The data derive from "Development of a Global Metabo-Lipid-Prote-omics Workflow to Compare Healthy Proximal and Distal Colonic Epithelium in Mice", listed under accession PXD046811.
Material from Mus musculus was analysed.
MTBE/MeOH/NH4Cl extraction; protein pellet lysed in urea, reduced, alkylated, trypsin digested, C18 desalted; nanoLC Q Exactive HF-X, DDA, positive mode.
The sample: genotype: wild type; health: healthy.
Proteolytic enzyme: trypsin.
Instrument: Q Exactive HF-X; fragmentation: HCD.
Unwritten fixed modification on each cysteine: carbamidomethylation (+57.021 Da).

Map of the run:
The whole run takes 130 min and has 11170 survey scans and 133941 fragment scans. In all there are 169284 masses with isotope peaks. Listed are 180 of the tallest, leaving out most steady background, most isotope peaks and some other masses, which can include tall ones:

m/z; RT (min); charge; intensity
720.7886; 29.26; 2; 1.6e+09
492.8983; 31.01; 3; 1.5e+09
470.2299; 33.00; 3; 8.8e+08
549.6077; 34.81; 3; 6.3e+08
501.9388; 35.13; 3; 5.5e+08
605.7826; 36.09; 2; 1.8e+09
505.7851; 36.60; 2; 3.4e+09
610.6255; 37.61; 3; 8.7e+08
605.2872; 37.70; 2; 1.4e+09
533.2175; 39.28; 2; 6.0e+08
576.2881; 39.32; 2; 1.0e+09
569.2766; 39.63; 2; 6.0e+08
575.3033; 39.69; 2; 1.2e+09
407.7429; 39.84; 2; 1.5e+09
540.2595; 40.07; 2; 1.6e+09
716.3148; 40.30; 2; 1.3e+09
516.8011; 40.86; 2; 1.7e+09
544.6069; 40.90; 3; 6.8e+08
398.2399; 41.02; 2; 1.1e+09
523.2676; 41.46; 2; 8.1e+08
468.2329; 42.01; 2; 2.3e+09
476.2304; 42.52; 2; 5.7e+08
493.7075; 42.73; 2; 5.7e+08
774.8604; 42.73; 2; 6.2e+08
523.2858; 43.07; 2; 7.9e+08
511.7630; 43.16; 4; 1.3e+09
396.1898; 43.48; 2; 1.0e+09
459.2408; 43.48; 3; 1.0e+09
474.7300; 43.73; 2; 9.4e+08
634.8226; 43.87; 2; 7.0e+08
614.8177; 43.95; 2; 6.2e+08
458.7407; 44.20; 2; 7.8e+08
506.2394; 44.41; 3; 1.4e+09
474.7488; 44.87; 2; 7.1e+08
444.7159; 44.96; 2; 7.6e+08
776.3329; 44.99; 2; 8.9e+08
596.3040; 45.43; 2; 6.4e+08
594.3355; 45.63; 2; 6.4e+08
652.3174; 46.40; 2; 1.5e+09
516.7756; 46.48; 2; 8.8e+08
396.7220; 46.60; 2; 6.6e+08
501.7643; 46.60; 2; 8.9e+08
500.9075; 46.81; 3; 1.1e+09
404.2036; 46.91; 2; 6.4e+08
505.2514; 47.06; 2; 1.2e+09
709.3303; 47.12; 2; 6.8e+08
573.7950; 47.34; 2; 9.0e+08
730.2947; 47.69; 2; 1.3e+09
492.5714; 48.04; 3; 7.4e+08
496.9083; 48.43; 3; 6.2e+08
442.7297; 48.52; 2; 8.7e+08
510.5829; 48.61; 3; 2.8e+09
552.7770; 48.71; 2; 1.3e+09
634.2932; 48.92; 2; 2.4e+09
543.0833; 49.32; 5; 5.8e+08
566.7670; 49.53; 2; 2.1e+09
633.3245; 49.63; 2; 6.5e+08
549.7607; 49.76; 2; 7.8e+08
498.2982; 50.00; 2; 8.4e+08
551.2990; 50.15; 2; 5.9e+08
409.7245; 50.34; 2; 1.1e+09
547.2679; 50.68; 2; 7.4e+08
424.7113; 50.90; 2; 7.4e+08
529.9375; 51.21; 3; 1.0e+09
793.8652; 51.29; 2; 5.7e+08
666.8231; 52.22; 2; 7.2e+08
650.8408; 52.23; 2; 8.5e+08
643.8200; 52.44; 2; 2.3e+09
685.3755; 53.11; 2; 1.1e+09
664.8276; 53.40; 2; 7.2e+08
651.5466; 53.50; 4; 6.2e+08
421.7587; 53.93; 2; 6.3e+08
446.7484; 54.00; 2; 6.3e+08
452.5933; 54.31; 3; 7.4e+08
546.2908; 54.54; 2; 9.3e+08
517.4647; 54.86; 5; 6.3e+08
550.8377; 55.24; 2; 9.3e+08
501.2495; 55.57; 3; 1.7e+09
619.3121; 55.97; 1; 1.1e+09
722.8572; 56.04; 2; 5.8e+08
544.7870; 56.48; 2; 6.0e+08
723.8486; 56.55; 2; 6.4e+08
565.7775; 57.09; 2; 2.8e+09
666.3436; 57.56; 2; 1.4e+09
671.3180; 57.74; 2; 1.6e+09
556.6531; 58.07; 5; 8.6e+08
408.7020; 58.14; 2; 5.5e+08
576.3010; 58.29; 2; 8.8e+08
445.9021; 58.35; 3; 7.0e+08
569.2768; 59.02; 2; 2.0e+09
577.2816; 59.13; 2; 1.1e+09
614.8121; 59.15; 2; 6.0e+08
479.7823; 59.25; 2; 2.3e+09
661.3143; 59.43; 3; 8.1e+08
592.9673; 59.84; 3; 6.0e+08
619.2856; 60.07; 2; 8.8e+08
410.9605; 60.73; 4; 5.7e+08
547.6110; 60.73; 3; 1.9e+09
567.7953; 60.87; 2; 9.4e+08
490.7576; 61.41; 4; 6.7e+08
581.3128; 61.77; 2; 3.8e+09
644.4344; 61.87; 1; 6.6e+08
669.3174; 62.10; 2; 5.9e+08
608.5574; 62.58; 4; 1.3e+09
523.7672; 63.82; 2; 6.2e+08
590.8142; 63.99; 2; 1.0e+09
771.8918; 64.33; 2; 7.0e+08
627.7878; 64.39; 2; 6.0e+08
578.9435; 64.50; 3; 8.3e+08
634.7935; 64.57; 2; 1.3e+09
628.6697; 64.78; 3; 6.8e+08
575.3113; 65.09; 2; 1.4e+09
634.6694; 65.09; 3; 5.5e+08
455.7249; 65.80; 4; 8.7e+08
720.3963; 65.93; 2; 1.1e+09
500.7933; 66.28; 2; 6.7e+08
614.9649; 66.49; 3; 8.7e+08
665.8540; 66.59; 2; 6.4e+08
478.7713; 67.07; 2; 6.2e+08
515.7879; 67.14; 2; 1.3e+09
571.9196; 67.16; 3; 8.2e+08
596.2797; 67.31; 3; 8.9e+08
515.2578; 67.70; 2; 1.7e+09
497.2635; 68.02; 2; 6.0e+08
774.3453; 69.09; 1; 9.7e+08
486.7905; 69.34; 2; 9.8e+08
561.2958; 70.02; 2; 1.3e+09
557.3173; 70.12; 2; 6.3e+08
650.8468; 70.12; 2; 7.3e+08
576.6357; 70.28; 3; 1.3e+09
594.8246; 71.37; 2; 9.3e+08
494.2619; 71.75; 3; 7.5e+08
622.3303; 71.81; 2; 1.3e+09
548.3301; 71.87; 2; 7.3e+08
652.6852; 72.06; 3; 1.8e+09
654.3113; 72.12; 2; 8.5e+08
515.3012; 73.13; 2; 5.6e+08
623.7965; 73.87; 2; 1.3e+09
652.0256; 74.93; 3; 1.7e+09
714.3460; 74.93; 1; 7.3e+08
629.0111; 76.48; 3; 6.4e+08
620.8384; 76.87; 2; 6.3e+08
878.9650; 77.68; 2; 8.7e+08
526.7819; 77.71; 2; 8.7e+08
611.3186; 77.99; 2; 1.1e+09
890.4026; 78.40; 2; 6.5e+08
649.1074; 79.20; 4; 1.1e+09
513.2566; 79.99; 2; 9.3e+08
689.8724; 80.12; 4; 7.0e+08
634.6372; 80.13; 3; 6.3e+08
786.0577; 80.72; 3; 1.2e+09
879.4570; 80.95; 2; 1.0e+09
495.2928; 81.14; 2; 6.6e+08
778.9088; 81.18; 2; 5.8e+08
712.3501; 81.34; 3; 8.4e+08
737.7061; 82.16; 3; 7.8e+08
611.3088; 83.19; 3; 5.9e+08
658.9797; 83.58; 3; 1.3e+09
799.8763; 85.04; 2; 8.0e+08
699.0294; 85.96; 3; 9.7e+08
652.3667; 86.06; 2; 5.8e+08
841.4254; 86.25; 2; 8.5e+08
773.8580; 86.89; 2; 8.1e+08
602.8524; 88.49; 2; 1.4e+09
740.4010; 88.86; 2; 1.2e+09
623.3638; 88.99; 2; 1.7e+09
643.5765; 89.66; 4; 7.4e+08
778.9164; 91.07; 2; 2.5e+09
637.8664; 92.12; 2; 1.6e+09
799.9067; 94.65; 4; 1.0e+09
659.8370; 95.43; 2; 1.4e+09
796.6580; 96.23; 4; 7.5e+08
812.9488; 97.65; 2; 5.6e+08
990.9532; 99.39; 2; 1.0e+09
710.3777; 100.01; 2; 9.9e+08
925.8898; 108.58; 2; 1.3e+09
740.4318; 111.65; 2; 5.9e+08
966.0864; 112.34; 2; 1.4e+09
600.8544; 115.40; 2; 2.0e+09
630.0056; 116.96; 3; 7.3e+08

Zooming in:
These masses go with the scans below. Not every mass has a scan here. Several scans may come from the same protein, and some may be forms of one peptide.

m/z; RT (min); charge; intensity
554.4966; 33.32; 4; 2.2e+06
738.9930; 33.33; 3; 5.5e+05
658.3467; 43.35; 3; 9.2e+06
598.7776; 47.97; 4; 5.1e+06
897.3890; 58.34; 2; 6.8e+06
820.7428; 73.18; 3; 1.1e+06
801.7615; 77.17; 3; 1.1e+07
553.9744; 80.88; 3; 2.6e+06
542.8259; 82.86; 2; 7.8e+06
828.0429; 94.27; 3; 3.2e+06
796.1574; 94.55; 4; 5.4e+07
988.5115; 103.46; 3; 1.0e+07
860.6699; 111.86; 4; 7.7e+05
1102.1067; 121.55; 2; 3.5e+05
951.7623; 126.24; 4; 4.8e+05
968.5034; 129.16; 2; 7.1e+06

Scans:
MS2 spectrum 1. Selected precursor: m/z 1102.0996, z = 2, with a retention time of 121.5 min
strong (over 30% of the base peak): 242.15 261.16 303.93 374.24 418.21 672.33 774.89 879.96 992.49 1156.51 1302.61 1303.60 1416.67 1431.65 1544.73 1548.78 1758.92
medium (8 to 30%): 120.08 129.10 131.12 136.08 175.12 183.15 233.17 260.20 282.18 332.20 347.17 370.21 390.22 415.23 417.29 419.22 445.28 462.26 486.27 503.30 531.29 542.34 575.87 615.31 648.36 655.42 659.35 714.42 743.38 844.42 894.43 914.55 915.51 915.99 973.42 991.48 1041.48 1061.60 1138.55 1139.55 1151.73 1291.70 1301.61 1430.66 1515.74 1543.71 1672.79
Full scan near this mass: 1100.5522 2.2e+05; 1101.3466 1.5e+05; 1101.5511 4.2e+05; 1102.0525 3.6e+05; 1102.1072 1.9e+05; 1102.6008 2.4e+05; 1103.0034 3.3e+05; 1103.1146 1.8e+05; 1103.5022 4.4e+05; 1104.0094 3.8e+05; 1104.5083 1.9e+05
Peak labels: 175.12: y1 +R; 714.42: y6; 914.55: y8 +SL; 1061.60: y9 +F; 1291.70: y11 +TE; 1548.78: y13 +PC; 774.89: y13^2; 1758.92: y15 +PL; 879.96: y15^2; 261.16: b2 +LF; 374.24: b3 +L; 445.28: b4 +A; 542.34: b5 +P; 655.42: b6 +L; 233.17: a2; 417.29: a4; 282.18: int LAP; 332.20: int FLA; 370.21: int QQL; 120.08: imm. F
Assignment: LFLAPLPCTEFSLGQQLLR, near certain
From: Arf-GAP with GTPase, ANK repeat and PH domain-containing protein 1 (Agap1, Q8BXK8)
Likely also present: AGFAALQLEYFFTAGPDEVR/2 at m/z 1101.55, with 347.17: b4; 418.21: b5; 531.29: b6; 615.31: y5; 659.35: b7; 672.33: y6; 844.42: y8; 991.48: y9; 1138.55: y10; 1301.61: y11; 1430.66: y12

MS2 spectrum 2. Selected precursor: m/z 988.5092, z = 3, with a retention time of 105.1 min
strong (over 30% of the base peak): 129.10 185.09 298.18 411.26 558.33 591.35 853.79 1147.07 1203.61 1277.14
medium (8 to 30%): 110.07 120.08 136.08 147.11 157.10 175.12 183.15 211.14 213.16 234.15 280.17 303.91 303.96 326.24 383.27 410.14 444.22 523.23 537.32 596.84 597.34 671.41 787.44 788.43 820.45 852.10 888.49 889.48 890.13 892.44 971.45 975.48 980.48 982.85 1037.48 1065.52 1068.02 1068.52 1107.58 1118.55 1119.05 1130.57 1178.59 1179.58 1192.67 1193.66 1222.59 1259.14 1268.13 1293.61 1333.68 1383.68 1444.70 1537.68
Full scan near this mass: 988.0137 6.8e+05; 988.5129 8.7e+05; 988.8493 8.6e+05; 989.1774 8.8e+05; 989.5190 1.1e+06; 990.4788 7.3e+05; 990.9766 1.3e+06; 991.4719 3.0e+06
Peak labels: 147.11: y1 +K; 234.15: y2 +S; 591.35: y5 +PFI; 820.45: y7 +TQ; 1192.67: y10 +PFK; 596.84: y10^2; 1068.02: y18^2; 1118.55: y19^2 +T; 1147.07: y20^2 +G; 1203.61: y21^2 +I; 1277.14: y22^2 +F; 1333.68: y23^2 +I; 185.09: b2 +SP; 298.18: b3 +I; 411.26: b4 +I; 558.33: b5 +F; 671.41: b6 +I; 129.10: y1-H2O; 1268.13: y22-H2O^2; 280.17: b3-H2O; 157.10: a2; 383.27: a4; 982.85: precursor-NH3^3; 183.15: int PI-CO; 211.14: int PI; 110.07: imm. H; 120.08: imm. F; 597.34: y10^2 M+1; 1068.52: y18^2 M+1; 1119.05: y19^2 M+1
Assignment: SPIIFIGTGEHIDDFEPFKTQPFISK, very likely
From: Signal recognition particle subunit SRP54 (Srp54, P14576)

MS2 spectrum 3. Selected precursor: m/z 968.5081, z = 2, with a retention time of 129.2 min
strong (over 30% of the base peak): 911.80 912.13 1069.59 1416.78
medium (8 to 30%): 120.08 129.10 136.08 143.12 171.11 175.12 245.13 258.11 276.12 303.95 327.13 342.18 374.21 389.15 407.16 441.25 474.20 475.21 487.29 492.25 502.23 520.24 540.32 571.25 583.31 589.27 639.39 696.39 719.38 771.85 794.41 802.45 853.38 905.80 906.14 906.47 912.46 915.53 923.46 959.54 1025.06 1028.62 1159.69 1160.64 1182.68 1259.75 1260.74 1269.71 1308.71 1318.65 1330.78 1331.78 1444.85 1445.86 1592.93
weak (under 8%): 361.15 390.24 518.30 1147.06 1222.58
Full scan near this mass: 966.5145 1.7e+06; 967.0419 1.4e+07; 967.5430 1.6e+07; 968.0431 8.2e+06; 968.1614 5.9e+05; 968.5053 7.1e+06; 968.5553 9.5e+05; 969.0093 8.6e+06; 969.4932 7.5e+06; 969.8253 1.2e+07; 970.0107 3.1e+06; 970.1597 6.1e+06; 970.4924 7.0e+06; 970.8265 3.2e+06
Peak labels: 583.31: y5; 696.39: y6 +I; 1069.59: y9 +PYI; 1182.68: y10 +I; 1269.71: y11 +S; 1416.78: y12 +F; 276.12: b3 +TSS; 407.16: b4 +M; 520.24: b5 +I; 129.10: y1-H2O; 258.11: b3-H2O; 389.15: b4-H2O; 502.23: b5-H2O; 492.25: a5; 374.21: int IPY; 487.29: int IPYI; 120.08: imm. F; 136.08: imm. Y
Assignment: TSSMIFSIPYIISYVSK, near certain
From: Oxaloacetate tautomerase FAHD1, mitochondrial (Fahd1, Q8R0F8)

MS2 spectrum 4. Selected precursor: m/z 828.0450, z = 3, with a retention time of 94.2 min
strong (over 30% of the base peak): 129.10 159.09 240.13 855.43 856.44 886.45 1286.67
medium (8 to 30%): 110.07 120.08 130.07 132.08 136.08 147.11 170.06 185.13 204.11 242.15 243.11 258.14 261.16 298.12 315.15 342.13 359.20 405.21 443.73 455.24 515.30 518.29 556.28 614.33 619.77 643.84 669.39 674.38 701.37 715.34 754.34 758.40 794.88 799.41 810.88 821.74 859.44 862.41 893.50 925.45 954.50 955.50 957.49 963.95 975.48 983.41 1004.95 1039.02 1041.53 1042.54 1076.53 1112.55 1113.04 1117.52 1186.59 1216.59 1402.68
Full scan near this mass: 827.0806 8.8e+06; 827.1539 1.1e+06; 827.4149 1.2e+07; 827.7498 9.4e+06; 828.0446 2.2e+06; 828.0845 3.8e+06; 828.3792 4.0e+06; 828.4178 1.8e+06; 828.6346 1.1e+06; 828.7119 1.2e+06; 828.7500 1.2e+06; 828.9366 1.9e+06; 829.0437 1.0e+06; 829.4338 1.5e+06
Peak labels: 147.11: y1 +K; 518.29: y4 +LEE; 674.38: y6 +GV; 886.45: y8 +PD; 443.73: y8^2; 957.49: y9 +A; 1117.52: y10 +C; 1216.59: y11 +V; 1402.68: y12 +W; 315.15: b2 +WQ; 983.41: b7; 129.10: y1-H2O; 258.14: y2-H2O; 298.12: b2-NH3; 110.07: imm. H; 159.09: imm. W
Assignment: WQWETHDPWVCAPDGVLEEK, near certain
From: Heparan N-sulfatase (Sgsh, Q9EQ08)
Likely also present: EKFGAVFLWDTGSSVGEITGHNK/3 at m/z 827.08, with 261.16: y2; 405.21: b3; 455.24: y4; 556.28: y5; 855.43: y8; 954.50: y9; 1041.53: y10

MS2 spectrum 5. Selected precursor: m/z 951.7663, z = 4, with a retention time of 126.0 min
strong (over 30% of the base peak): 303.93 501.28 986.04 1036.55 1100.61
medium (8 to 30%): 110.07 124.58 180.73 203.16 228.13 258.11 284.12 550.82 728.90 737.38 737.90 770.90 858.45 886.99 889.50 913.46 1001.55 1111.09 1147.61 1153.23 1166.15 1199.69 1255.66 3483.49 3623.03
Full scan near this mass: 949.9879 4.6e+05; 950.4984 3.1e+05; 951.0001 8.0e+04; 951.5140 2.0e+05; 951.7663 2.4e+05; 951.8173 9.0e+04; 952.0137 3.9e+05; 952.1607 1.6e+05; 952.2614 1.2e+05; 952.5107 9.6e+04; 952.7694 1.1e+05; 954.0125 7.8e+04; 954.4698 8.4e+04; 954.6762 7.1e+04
Peak labels: 886.99: y15^2; 986.04: y17^2 +PT; 1036.55: y18^2 +T; 228.13: b2 +QV; 1001.55: b9; 501.28: b9^2; 1100.61: b10 +V; 550.82: b10^2; 1199.69: b11 +V; 728.90: b13^2 +QE; 258.11: int QE; 110.07: imm. H
Assignment: QVIHPNQIAVVQEQFTPTPEKIQWAEELIAAFK at M+1, very likely
From: Citramalyl-CoA lyase, mitochondrial (Clybl, Q8R4N0)

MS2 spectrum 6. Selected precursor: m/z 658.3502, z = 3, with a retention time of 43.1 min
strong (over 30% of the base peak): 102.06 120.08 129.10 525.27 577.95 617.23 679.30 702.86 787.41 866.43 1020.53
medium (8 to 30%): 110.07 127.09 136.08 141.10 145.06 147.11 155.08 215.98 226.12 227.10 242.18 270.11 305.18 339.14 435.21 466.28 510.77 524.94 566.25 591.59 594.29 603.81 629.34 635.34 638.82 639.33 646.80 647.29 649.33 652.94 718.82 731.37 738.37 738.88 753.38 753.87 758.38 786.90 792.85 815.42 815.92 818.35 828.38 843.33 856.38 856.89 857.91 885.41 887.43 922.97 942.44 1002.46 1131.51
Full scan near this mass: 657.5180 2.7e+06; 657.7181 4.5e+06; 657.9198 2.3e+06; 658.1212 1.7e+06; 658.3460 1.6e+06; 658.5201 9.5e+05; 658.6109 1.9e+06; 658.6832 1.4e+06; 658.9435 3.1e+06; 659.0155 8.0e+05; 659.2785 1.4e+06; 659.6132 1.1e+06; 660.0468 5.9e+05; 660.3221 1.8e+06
Peak labels: 147.11: y1 +K; 753.38: y12^2; 866.43: y14^2 +PE; 577.95: y14^3; 922.97: y15^2 +L; 242.18: b2 +KL; 129.10: y1-H2O; 857.91: y14-NH3^2; 102.06: imm. E; 110.07: imm. H; 120.08: imm. F; 136.08: imm. Y
Assignment: KLPEKEAENYFHSRPK, very likely
From: Pyridoxine-5'-phosphate oxidase (Pnpo, Q91XF0)
Likely also present: SNHYDPEEDEEYYRK/3 at m/z 658.61, with 339.14: b3; 466.28: y3; 617.23: b5; 629.34: y4; 758.38: y5; 843.33: b7; 887.43: y6; 1002.46: y7

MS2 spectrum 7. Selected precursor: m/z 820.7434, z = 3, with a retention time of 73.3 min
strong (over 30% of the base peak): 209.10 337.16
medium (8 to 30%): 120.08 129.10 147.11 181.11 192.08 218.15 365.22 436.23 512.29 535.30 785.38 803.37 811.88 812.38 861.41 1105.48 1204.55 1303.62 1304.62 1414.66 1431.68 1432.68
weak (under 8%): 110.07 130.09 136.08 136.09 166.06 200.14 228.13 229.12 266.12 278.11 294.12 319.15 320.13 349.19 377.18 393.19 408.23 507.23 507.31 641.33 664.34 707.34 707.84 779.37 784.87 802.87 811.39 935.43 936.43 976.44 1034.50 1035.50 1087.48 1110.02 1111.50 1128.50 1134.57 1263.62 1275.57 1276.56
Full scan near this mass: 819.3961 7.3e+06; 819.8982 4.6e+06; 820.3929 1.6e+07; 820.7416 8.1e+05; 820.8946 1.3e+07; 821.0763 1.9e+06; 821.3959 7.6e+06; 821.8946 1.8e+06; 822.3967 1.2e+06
Peak labels: 147.11: y1 +K; 1110.02: y20^2; 129.10: y1-H2O; 130.09: y1-NH3; 512.29: b9-H2O^2
Assignment: KIPSLKVDCAVLDCEDGVAENK, toss-up
From: Citramalyl-CoA lyase, mitochondrial (Clybl, Q8R4N0), if the peptide is right
Likely also present: AHQVVEDGYEFFAK/2 at m/z 820.39, with 209.10: b2; 218.15: y2; 337.16: b3; 365.22: y3; 436.23: b4; 535.30: b5; 641.33: y5; 664.34: b6; 779.37: b7; 861.41: y7; 976.44: y8; 1105.48: y9; 1128.50: b10; 1204.55: y10; 1275.57: b11; 1303.62: y11; 1431.68: y12

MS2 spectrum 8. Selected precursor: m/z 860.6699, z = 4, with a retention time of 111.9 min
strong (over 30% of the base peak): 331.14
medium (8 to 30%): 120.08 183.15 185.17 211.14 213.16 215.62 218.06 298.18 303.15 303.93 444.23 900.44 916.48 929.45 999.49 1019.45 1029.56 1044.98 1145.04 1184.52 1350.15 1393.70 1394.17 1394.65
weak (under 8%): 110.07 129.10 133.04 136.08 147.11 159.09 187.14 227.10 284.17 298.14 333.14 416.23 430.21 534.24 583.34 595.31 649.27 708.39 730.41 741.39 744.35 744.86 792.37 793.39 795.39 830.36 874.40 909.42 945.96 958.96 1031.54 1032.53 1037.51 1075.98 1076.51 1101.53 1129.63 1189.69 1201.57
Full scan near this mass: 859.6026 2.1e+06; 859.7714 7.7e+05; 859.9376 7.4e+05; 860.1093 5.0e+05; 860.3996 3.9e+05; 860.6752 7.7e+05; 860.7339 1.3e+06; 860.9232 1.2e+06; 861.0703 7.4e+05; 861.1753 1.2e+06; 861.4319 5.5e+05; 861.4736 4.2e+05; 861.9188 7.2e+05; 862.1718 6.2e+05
Peak labels: 147.11: y1 +K; 534.24: y4 +EEE; 649.27: y5 +D; 1031.54: y9; 792.37: y13^2; 909.42: y15^2 +AY; 958.96: y16^2 +V; 1044.98: y18^2 +GD; 1101.53: y19^2 +L; 1145.04: y20^2 +S; 1201.57: y21^2 +L; 1350.15: y24^2 +PEA; 900.44: y24^3; 929.45: y25^3 +S; 999.49: y27^3 +PI; 218.06: b2 +CG; 331.14: b3 +L; 444.23: b4 +L; 741.39: b7 +PIS; 129.10: y1-H2O; 133.04: a1; 303.15: a3; 416.23: a4; 183.15: int LP-CO; 185.17: int LV-CO; 211.14: int LP; 213.16: int LV; 227.10: int PE; 298.14: int PEA; 298.18: int PIS; 595.31: int PISPEA; 110.07: imm. H; 136.08: imm. Y
Assignment: CGLLPISPEALSLGDVAYHDYHGILVDEEEK, very likely
From: Alpha-adducin (Add1, Q9QYC0)

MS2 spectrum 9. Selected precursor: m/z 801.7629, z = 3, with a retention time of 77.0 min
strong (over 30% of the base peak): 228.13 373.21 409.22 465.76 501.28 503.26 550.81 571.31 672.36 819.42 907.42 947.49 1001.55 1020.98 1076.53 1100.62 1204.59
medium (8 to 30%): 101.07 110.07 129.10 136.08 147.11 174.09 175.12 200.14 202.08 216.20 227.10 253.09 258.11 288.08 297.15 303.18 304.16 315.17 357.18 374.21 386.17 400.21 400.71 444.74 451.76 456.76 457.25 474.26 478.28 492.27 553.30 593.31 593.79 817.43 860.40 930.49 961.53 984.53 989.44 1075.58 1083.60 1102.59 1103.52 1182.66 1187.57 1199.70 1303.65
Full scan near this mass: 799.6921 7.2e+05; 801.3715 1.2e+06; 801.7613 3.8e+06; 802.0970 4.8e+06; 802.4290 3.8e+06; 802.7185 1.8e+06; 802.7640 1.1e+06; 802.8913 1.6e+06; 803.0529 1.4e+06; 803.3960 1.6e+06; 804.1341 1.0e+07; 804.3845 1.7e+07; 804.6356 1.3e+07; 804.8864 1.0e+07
Peak labels: 147.11: y1 +K; 373.21: y3 +PE; 474.26: y4 +T; 571.31: y5 +P; 672.36: y6 +T; 819.42: y7 +F; 947.49: y8 +Q; 1076.53: y9 +E; 1204.59: y10 +Q; 1303.65: y11 +V; 228.13: b2 +QV; 478.28: b4 +IH; 817.43: b7 +PNQ; 409.22: b7^2; 465.76: b8^2 +I; 1001.55: b9 +A; 501.28: b9^2; 1100.62: b10 +V; 550.81: b10^2; 1199.70: b11 +V; 129.10: y1-H2O; 553.30: y5-H2O; 1187.57: y10-NH3; 593.79: y10-H2O^2; 400.21: b7-H2O^2; 400.71: b7-NH3^2; 456.76: b8-H2O^2; 457.25: b8-NH3^2; 984.53: b9-NH3; 492.27: b9-H2O^2; 1083.60: b10-NH3; 1182.66: b11-NH3; 101.07: a1; 200.14: a2; 227.10: int PE; 258.11: int QE; 357.18: int VQE; 386.17: int QEQ; 110.07: imm. H
Assignment: QVIHPNQIAVVQEQFTPTPEK, near certain
From: Citramalyl-CoA lyase, mitochondrial (Clybl, Q8R4N0)

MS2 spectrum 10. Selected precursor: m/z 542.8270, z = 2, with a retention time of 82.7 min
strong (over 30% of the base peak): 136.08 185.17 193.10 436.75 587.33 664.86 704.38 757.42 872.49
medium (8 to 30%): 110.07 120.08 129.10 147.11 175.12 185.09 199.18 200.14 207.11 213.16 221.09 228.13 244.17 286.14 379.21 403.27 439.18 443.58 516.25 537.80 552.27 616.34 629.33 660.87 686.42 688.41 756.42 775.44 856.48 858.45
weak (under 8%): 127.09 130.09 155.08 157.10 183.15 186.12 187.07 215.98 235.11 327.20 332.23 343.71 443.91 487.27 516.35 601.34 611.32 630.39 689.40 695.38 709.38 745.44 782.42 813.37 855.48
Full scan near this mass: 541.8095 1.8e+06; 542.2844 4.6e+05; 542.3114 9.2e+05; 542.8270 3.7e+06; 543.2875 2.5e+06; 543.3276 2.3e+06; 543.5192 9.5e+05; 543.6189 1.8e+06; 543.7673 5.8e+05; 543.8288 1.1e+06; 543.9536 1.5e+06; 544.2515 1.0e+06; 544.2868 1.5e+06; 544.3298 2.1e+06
Peak labels: 147.11: y1 +K; 244.17: y2 +P; 688.41: y6; 775.44: y7 +S; 872.49: y8 +P; 436.75: y8^2; 213.16: b2 +VL; 129.10: y1-H2O; 130.09: y1-NH3; 185.17: a2; 516.25: int PSSLM; 629.33: int PSSLML
Assignment: VLPSSLMLPK, near certain
From: Citramalyl-CoA lyase, mitochondrial (Clybl, Q8R4N0)

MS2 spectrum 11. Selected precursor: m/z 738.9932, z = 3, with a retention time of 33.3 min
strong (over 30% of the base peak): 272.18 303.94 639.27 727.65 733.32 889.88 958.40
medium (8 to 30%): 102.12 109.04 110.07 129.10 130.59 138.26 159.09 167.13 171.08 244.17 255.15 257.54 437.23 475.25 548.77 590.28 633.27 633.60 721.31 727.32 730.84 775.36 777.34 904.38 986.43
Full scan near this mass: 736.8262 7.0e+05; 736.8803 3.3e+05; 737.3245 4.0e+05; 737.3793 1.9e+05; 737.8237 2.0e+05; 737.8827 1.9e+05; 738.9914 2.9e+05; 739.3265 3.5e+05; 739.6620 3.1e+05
Peak labels: 244.17: y2 +PK; 475.25: y5 +GSS; 590.28: y6 +N[Deamidated]; 775.36: y8 +GQ; 904.38: y9 +E; 889.88: y18^2; 958.40: y19^2 +H; 639.27: y19^3; 437.23: b3 +WLH; 129.10: y1-H2O; 272.18: a2; 733.32: precursor-NH3^3; 110.07: imm. H; 159.09: imm. W
Assignment: WLHSGRGDDASEEGQN[Deamidated]GSSPK, very likely
From: Alpha-adducin (Add1, Q9QYC0)

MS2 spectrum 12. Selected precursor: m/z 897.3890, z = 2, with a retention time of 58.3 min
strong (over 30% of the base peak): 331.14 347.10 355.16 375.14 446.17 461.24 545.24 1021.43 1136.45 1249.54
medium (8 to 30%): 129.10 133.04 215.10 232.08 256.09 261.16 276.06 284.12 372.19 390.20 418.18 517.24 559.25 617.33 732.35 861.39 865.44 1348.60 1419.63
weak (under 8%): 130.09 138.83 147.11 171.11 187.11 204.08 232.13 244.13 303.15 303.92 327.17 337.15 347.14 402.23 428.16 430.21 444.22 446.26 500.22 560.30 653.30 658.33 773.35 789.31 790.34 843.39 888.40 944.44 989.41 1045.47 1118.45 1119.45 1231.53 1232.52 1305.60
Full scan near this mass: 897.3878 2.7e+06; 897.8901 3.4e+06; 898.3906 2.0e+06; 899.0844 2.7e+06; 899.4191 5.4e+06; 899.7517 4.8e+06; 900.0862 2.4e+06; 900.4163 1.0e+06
Peak labels: 147.11: y1 +K; 261.16: y2 +N; 390.20: y3 +E; 461.24: y4 +A; 560.30: y5 +V; 617.33: y6 +G; 732.35: y7 +D; 861.39: y8 +E; 1021.43: y9 +C; 1136.45: y10 +D; 1249.54: y11 +L; 1348.60: y12 +V; 1419.63: y13 +A; 790.34: y14^2 +C; 215.10: b2 +VD; 375.14: b3 +C; 446.17: b4 +A; 545.24: b5 +V; 658.33: b6 +L; 773.35: b7 +D; 129.10: y1-H2O; 130.09: y1-NH3; 244.13: y2-NH3; 372.19: y3-H2O; 843.39: y8-H2O; 1118.45: y10-H2O; 1231.53: y11-H2O; 1232.52: y11-NH3; 428.16: b4-H2O; 187.11: a2; 347.14: a3; 418.18: a4; 517.24: a5; 171.11: int AV; 204.08: int CA-CO; 232.08: int CA; 276.06: int DC; 331.14: int CAV; 347.10: int DCA; 133.04: imm. C(cam); 1119.45: y10-H2O M+1
Assignment: VDCAVLDCEDGVAENK, near certain
From: Citramalyl-CoA lyase, mitochondrial (Clybl, Q8R4N0)

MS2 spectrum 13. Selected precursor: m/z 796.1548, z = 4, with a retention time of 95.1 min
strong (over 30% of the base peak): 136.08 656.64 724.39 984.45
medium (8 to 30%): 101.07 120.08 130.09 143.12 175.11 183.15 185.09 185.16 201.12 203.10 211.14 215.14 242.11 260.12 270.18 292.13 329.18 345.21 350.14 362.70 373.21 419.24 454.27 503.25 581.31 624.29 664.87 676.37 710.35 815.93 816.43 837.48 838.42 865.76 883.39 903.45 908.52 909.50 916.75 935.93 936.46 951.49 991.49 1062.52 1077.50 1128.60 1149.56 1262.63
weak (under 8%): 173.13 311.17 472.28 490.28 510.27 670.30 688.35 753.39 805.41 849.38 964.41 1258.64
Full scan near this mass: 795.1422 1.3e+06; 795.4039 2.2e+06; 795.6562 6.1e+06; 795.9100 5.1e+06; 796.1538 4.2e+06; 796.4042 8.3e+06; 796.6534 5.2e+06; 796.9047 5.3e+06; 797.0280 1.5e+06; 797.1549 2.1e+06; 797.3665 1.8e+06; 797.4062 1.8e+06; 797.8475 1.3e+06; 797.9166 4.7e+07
Peak labels: none
Assignment: no reliable match

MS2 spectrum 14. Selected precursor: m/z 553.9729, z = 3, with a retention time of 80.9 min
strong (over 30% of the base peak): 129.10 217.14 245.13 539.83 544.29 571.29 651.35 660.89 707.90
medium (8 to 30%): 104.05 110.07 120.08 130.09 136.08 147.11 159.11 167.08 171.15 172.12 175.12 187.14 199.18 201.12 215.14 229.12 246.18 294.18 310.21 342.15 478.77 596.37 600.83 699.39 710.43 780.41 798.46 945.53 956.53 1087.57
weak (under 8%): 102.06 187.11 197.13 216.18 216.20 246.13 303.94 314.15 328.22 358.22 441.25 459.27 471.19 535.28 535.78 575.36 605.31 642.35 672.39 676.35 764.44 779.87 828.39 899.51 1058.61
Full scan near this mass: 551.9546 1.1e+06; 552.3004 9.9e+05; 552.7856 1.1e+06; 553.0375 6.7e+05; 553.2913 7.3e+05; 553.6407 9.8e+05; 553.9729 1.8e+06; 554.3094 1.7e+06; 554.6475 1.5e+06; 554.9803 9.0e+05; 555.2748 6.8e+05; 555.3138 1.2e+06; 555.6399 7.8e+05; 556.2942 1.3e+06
Peak labels: none
Assignment: no reliable match

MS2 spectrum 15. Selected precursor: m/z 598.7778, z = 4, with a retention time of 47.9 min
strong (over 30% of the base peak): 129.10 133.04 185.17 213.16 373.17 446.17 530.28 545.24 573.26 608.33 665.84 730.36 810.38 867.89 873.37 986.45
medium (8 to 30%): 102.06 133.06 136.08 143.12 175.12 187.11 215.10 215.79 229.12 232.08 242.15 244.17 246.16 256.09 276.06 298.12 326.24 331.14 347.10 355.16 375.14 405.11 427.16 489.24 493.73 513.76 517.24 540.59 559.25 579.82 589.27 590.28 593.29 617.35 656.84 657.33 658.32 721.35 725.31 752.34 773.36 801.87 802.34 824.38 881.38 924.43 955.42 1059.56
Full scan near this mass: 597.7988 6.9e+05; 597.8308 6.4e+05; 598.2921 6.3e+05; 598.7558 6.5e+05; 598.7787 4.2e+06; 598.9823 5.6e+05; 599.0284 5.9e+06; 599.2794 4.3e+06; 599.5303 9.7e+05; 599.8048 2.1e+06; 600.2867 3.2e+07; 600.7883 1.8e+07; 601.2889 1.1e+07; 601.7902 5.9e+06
Relative to scan 12, this peptide measures about 598.32 Da heavier. Recurring here: scan 12's b2, b3, b4, b5 and b6. Shifted by that mass: that scan's y4 to 1059.56 (y9 here).
Peak labels: 175.12: y1 +R; 246.16: y2 +A; 489.24: y4 +NE; 1059.56: y9; 530.28: y9^2; 579.82: y10^2 +V; 608.33: y11^2 +G; 665.84: y12^2 +D; 730.36: y13^2 +E; 810.38: y14^2 +C; 540.59: y14^3; 867.89: y15^2 +D; 924.43: y16^2 +L; 215.10: b2 +VD; 375.14: b3 +C; 446.17: b4 +A; 545.24: b5 +V; 658.32: b6 +L; 656.84: y12-H2O^2; 657.33: y12-NH3^2; 721.35: y13-H2O^2; 801.87: y14-NH3^2; 187.11: a2; 517.24: a5; 185.17: int VL-CO; 213.16: int VL; 229.12: int LD; 232.08: int CA; 276.06: int DC; 331.14: int CAV; 347.10: int DCA; 405.11: int DCE; 102.06: imm. E; 133.04: imm. C(cam)
Assignment: VDCAVLDCEDGVAENKKNEAR, near certain
From: Citramalyl-CoA lyase, mitochondrial (Clybl, Q8R4N0)

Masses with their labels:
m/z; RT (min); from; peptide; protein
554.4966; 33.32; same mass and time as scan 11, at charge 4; WLHSGRGDDASEEGQN[Deamidated]GSSPK; Add1
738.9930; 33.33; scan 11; WLHSGRGDDASEEGQN[Deamidated]GSSPK; Add1
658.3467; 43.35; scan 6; KLPEKEAENYFHSRPK; Pnpo
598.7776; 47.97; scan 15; VDCAVLDCEDGVAENKKNEAR; Clybl
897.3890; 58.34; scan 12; VDCAVLDCEDGVAENK; Clybl
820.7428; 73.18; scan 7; KIPSLKVDCAVLDCEDGVAENK (uncertain); Clybl, if the peptide is right
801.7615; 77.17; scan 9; QVIHPNQIAVVQEQFTPTPEK; Clybl
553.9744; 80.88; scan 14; unlabelled; -
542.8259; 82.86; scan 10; VLPSSLMLPK; Clybl
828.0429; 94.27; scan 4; WQWETHDPWVCAPDGVLEEK; Sgsh
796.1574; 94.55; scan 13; unlabelled; -
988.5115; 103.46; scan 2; SPIIFIGTGEHIDDFEPFKTQPFISK; Srp54
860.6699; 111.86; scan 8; CGLLPISPEALSLGDVAYHDYHGILVDEEEK; Add1
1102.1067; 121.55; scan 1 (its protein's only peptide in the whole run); LFLAPLPCTEFSLGQQLLR; Agap1 (rests on one peptide)
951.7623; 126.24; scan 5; QVIHPNQIAVVQEQFTPTPEKIQWAEELIAAFK at M+1; Clybl
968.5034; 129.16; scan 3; TSSMIFSIPYIISYVSK; Fahd1

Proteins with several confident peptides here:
- Scans 5, 9, 10, 12 and 15: 5 peptides of Citramalyl-CoA lyase, mitochondrial (Clybl, Q8R4N0). These scans cover residues 65-85, 126-135 and 268-300 of its 338 residues. Scan 7 may belong here too.
- Scans 8 and 11: 2 peptides of Alpha-adducin (Add1, Q9QYC0). These scans cover residues 253-283 and 447-467 of its 735 residues.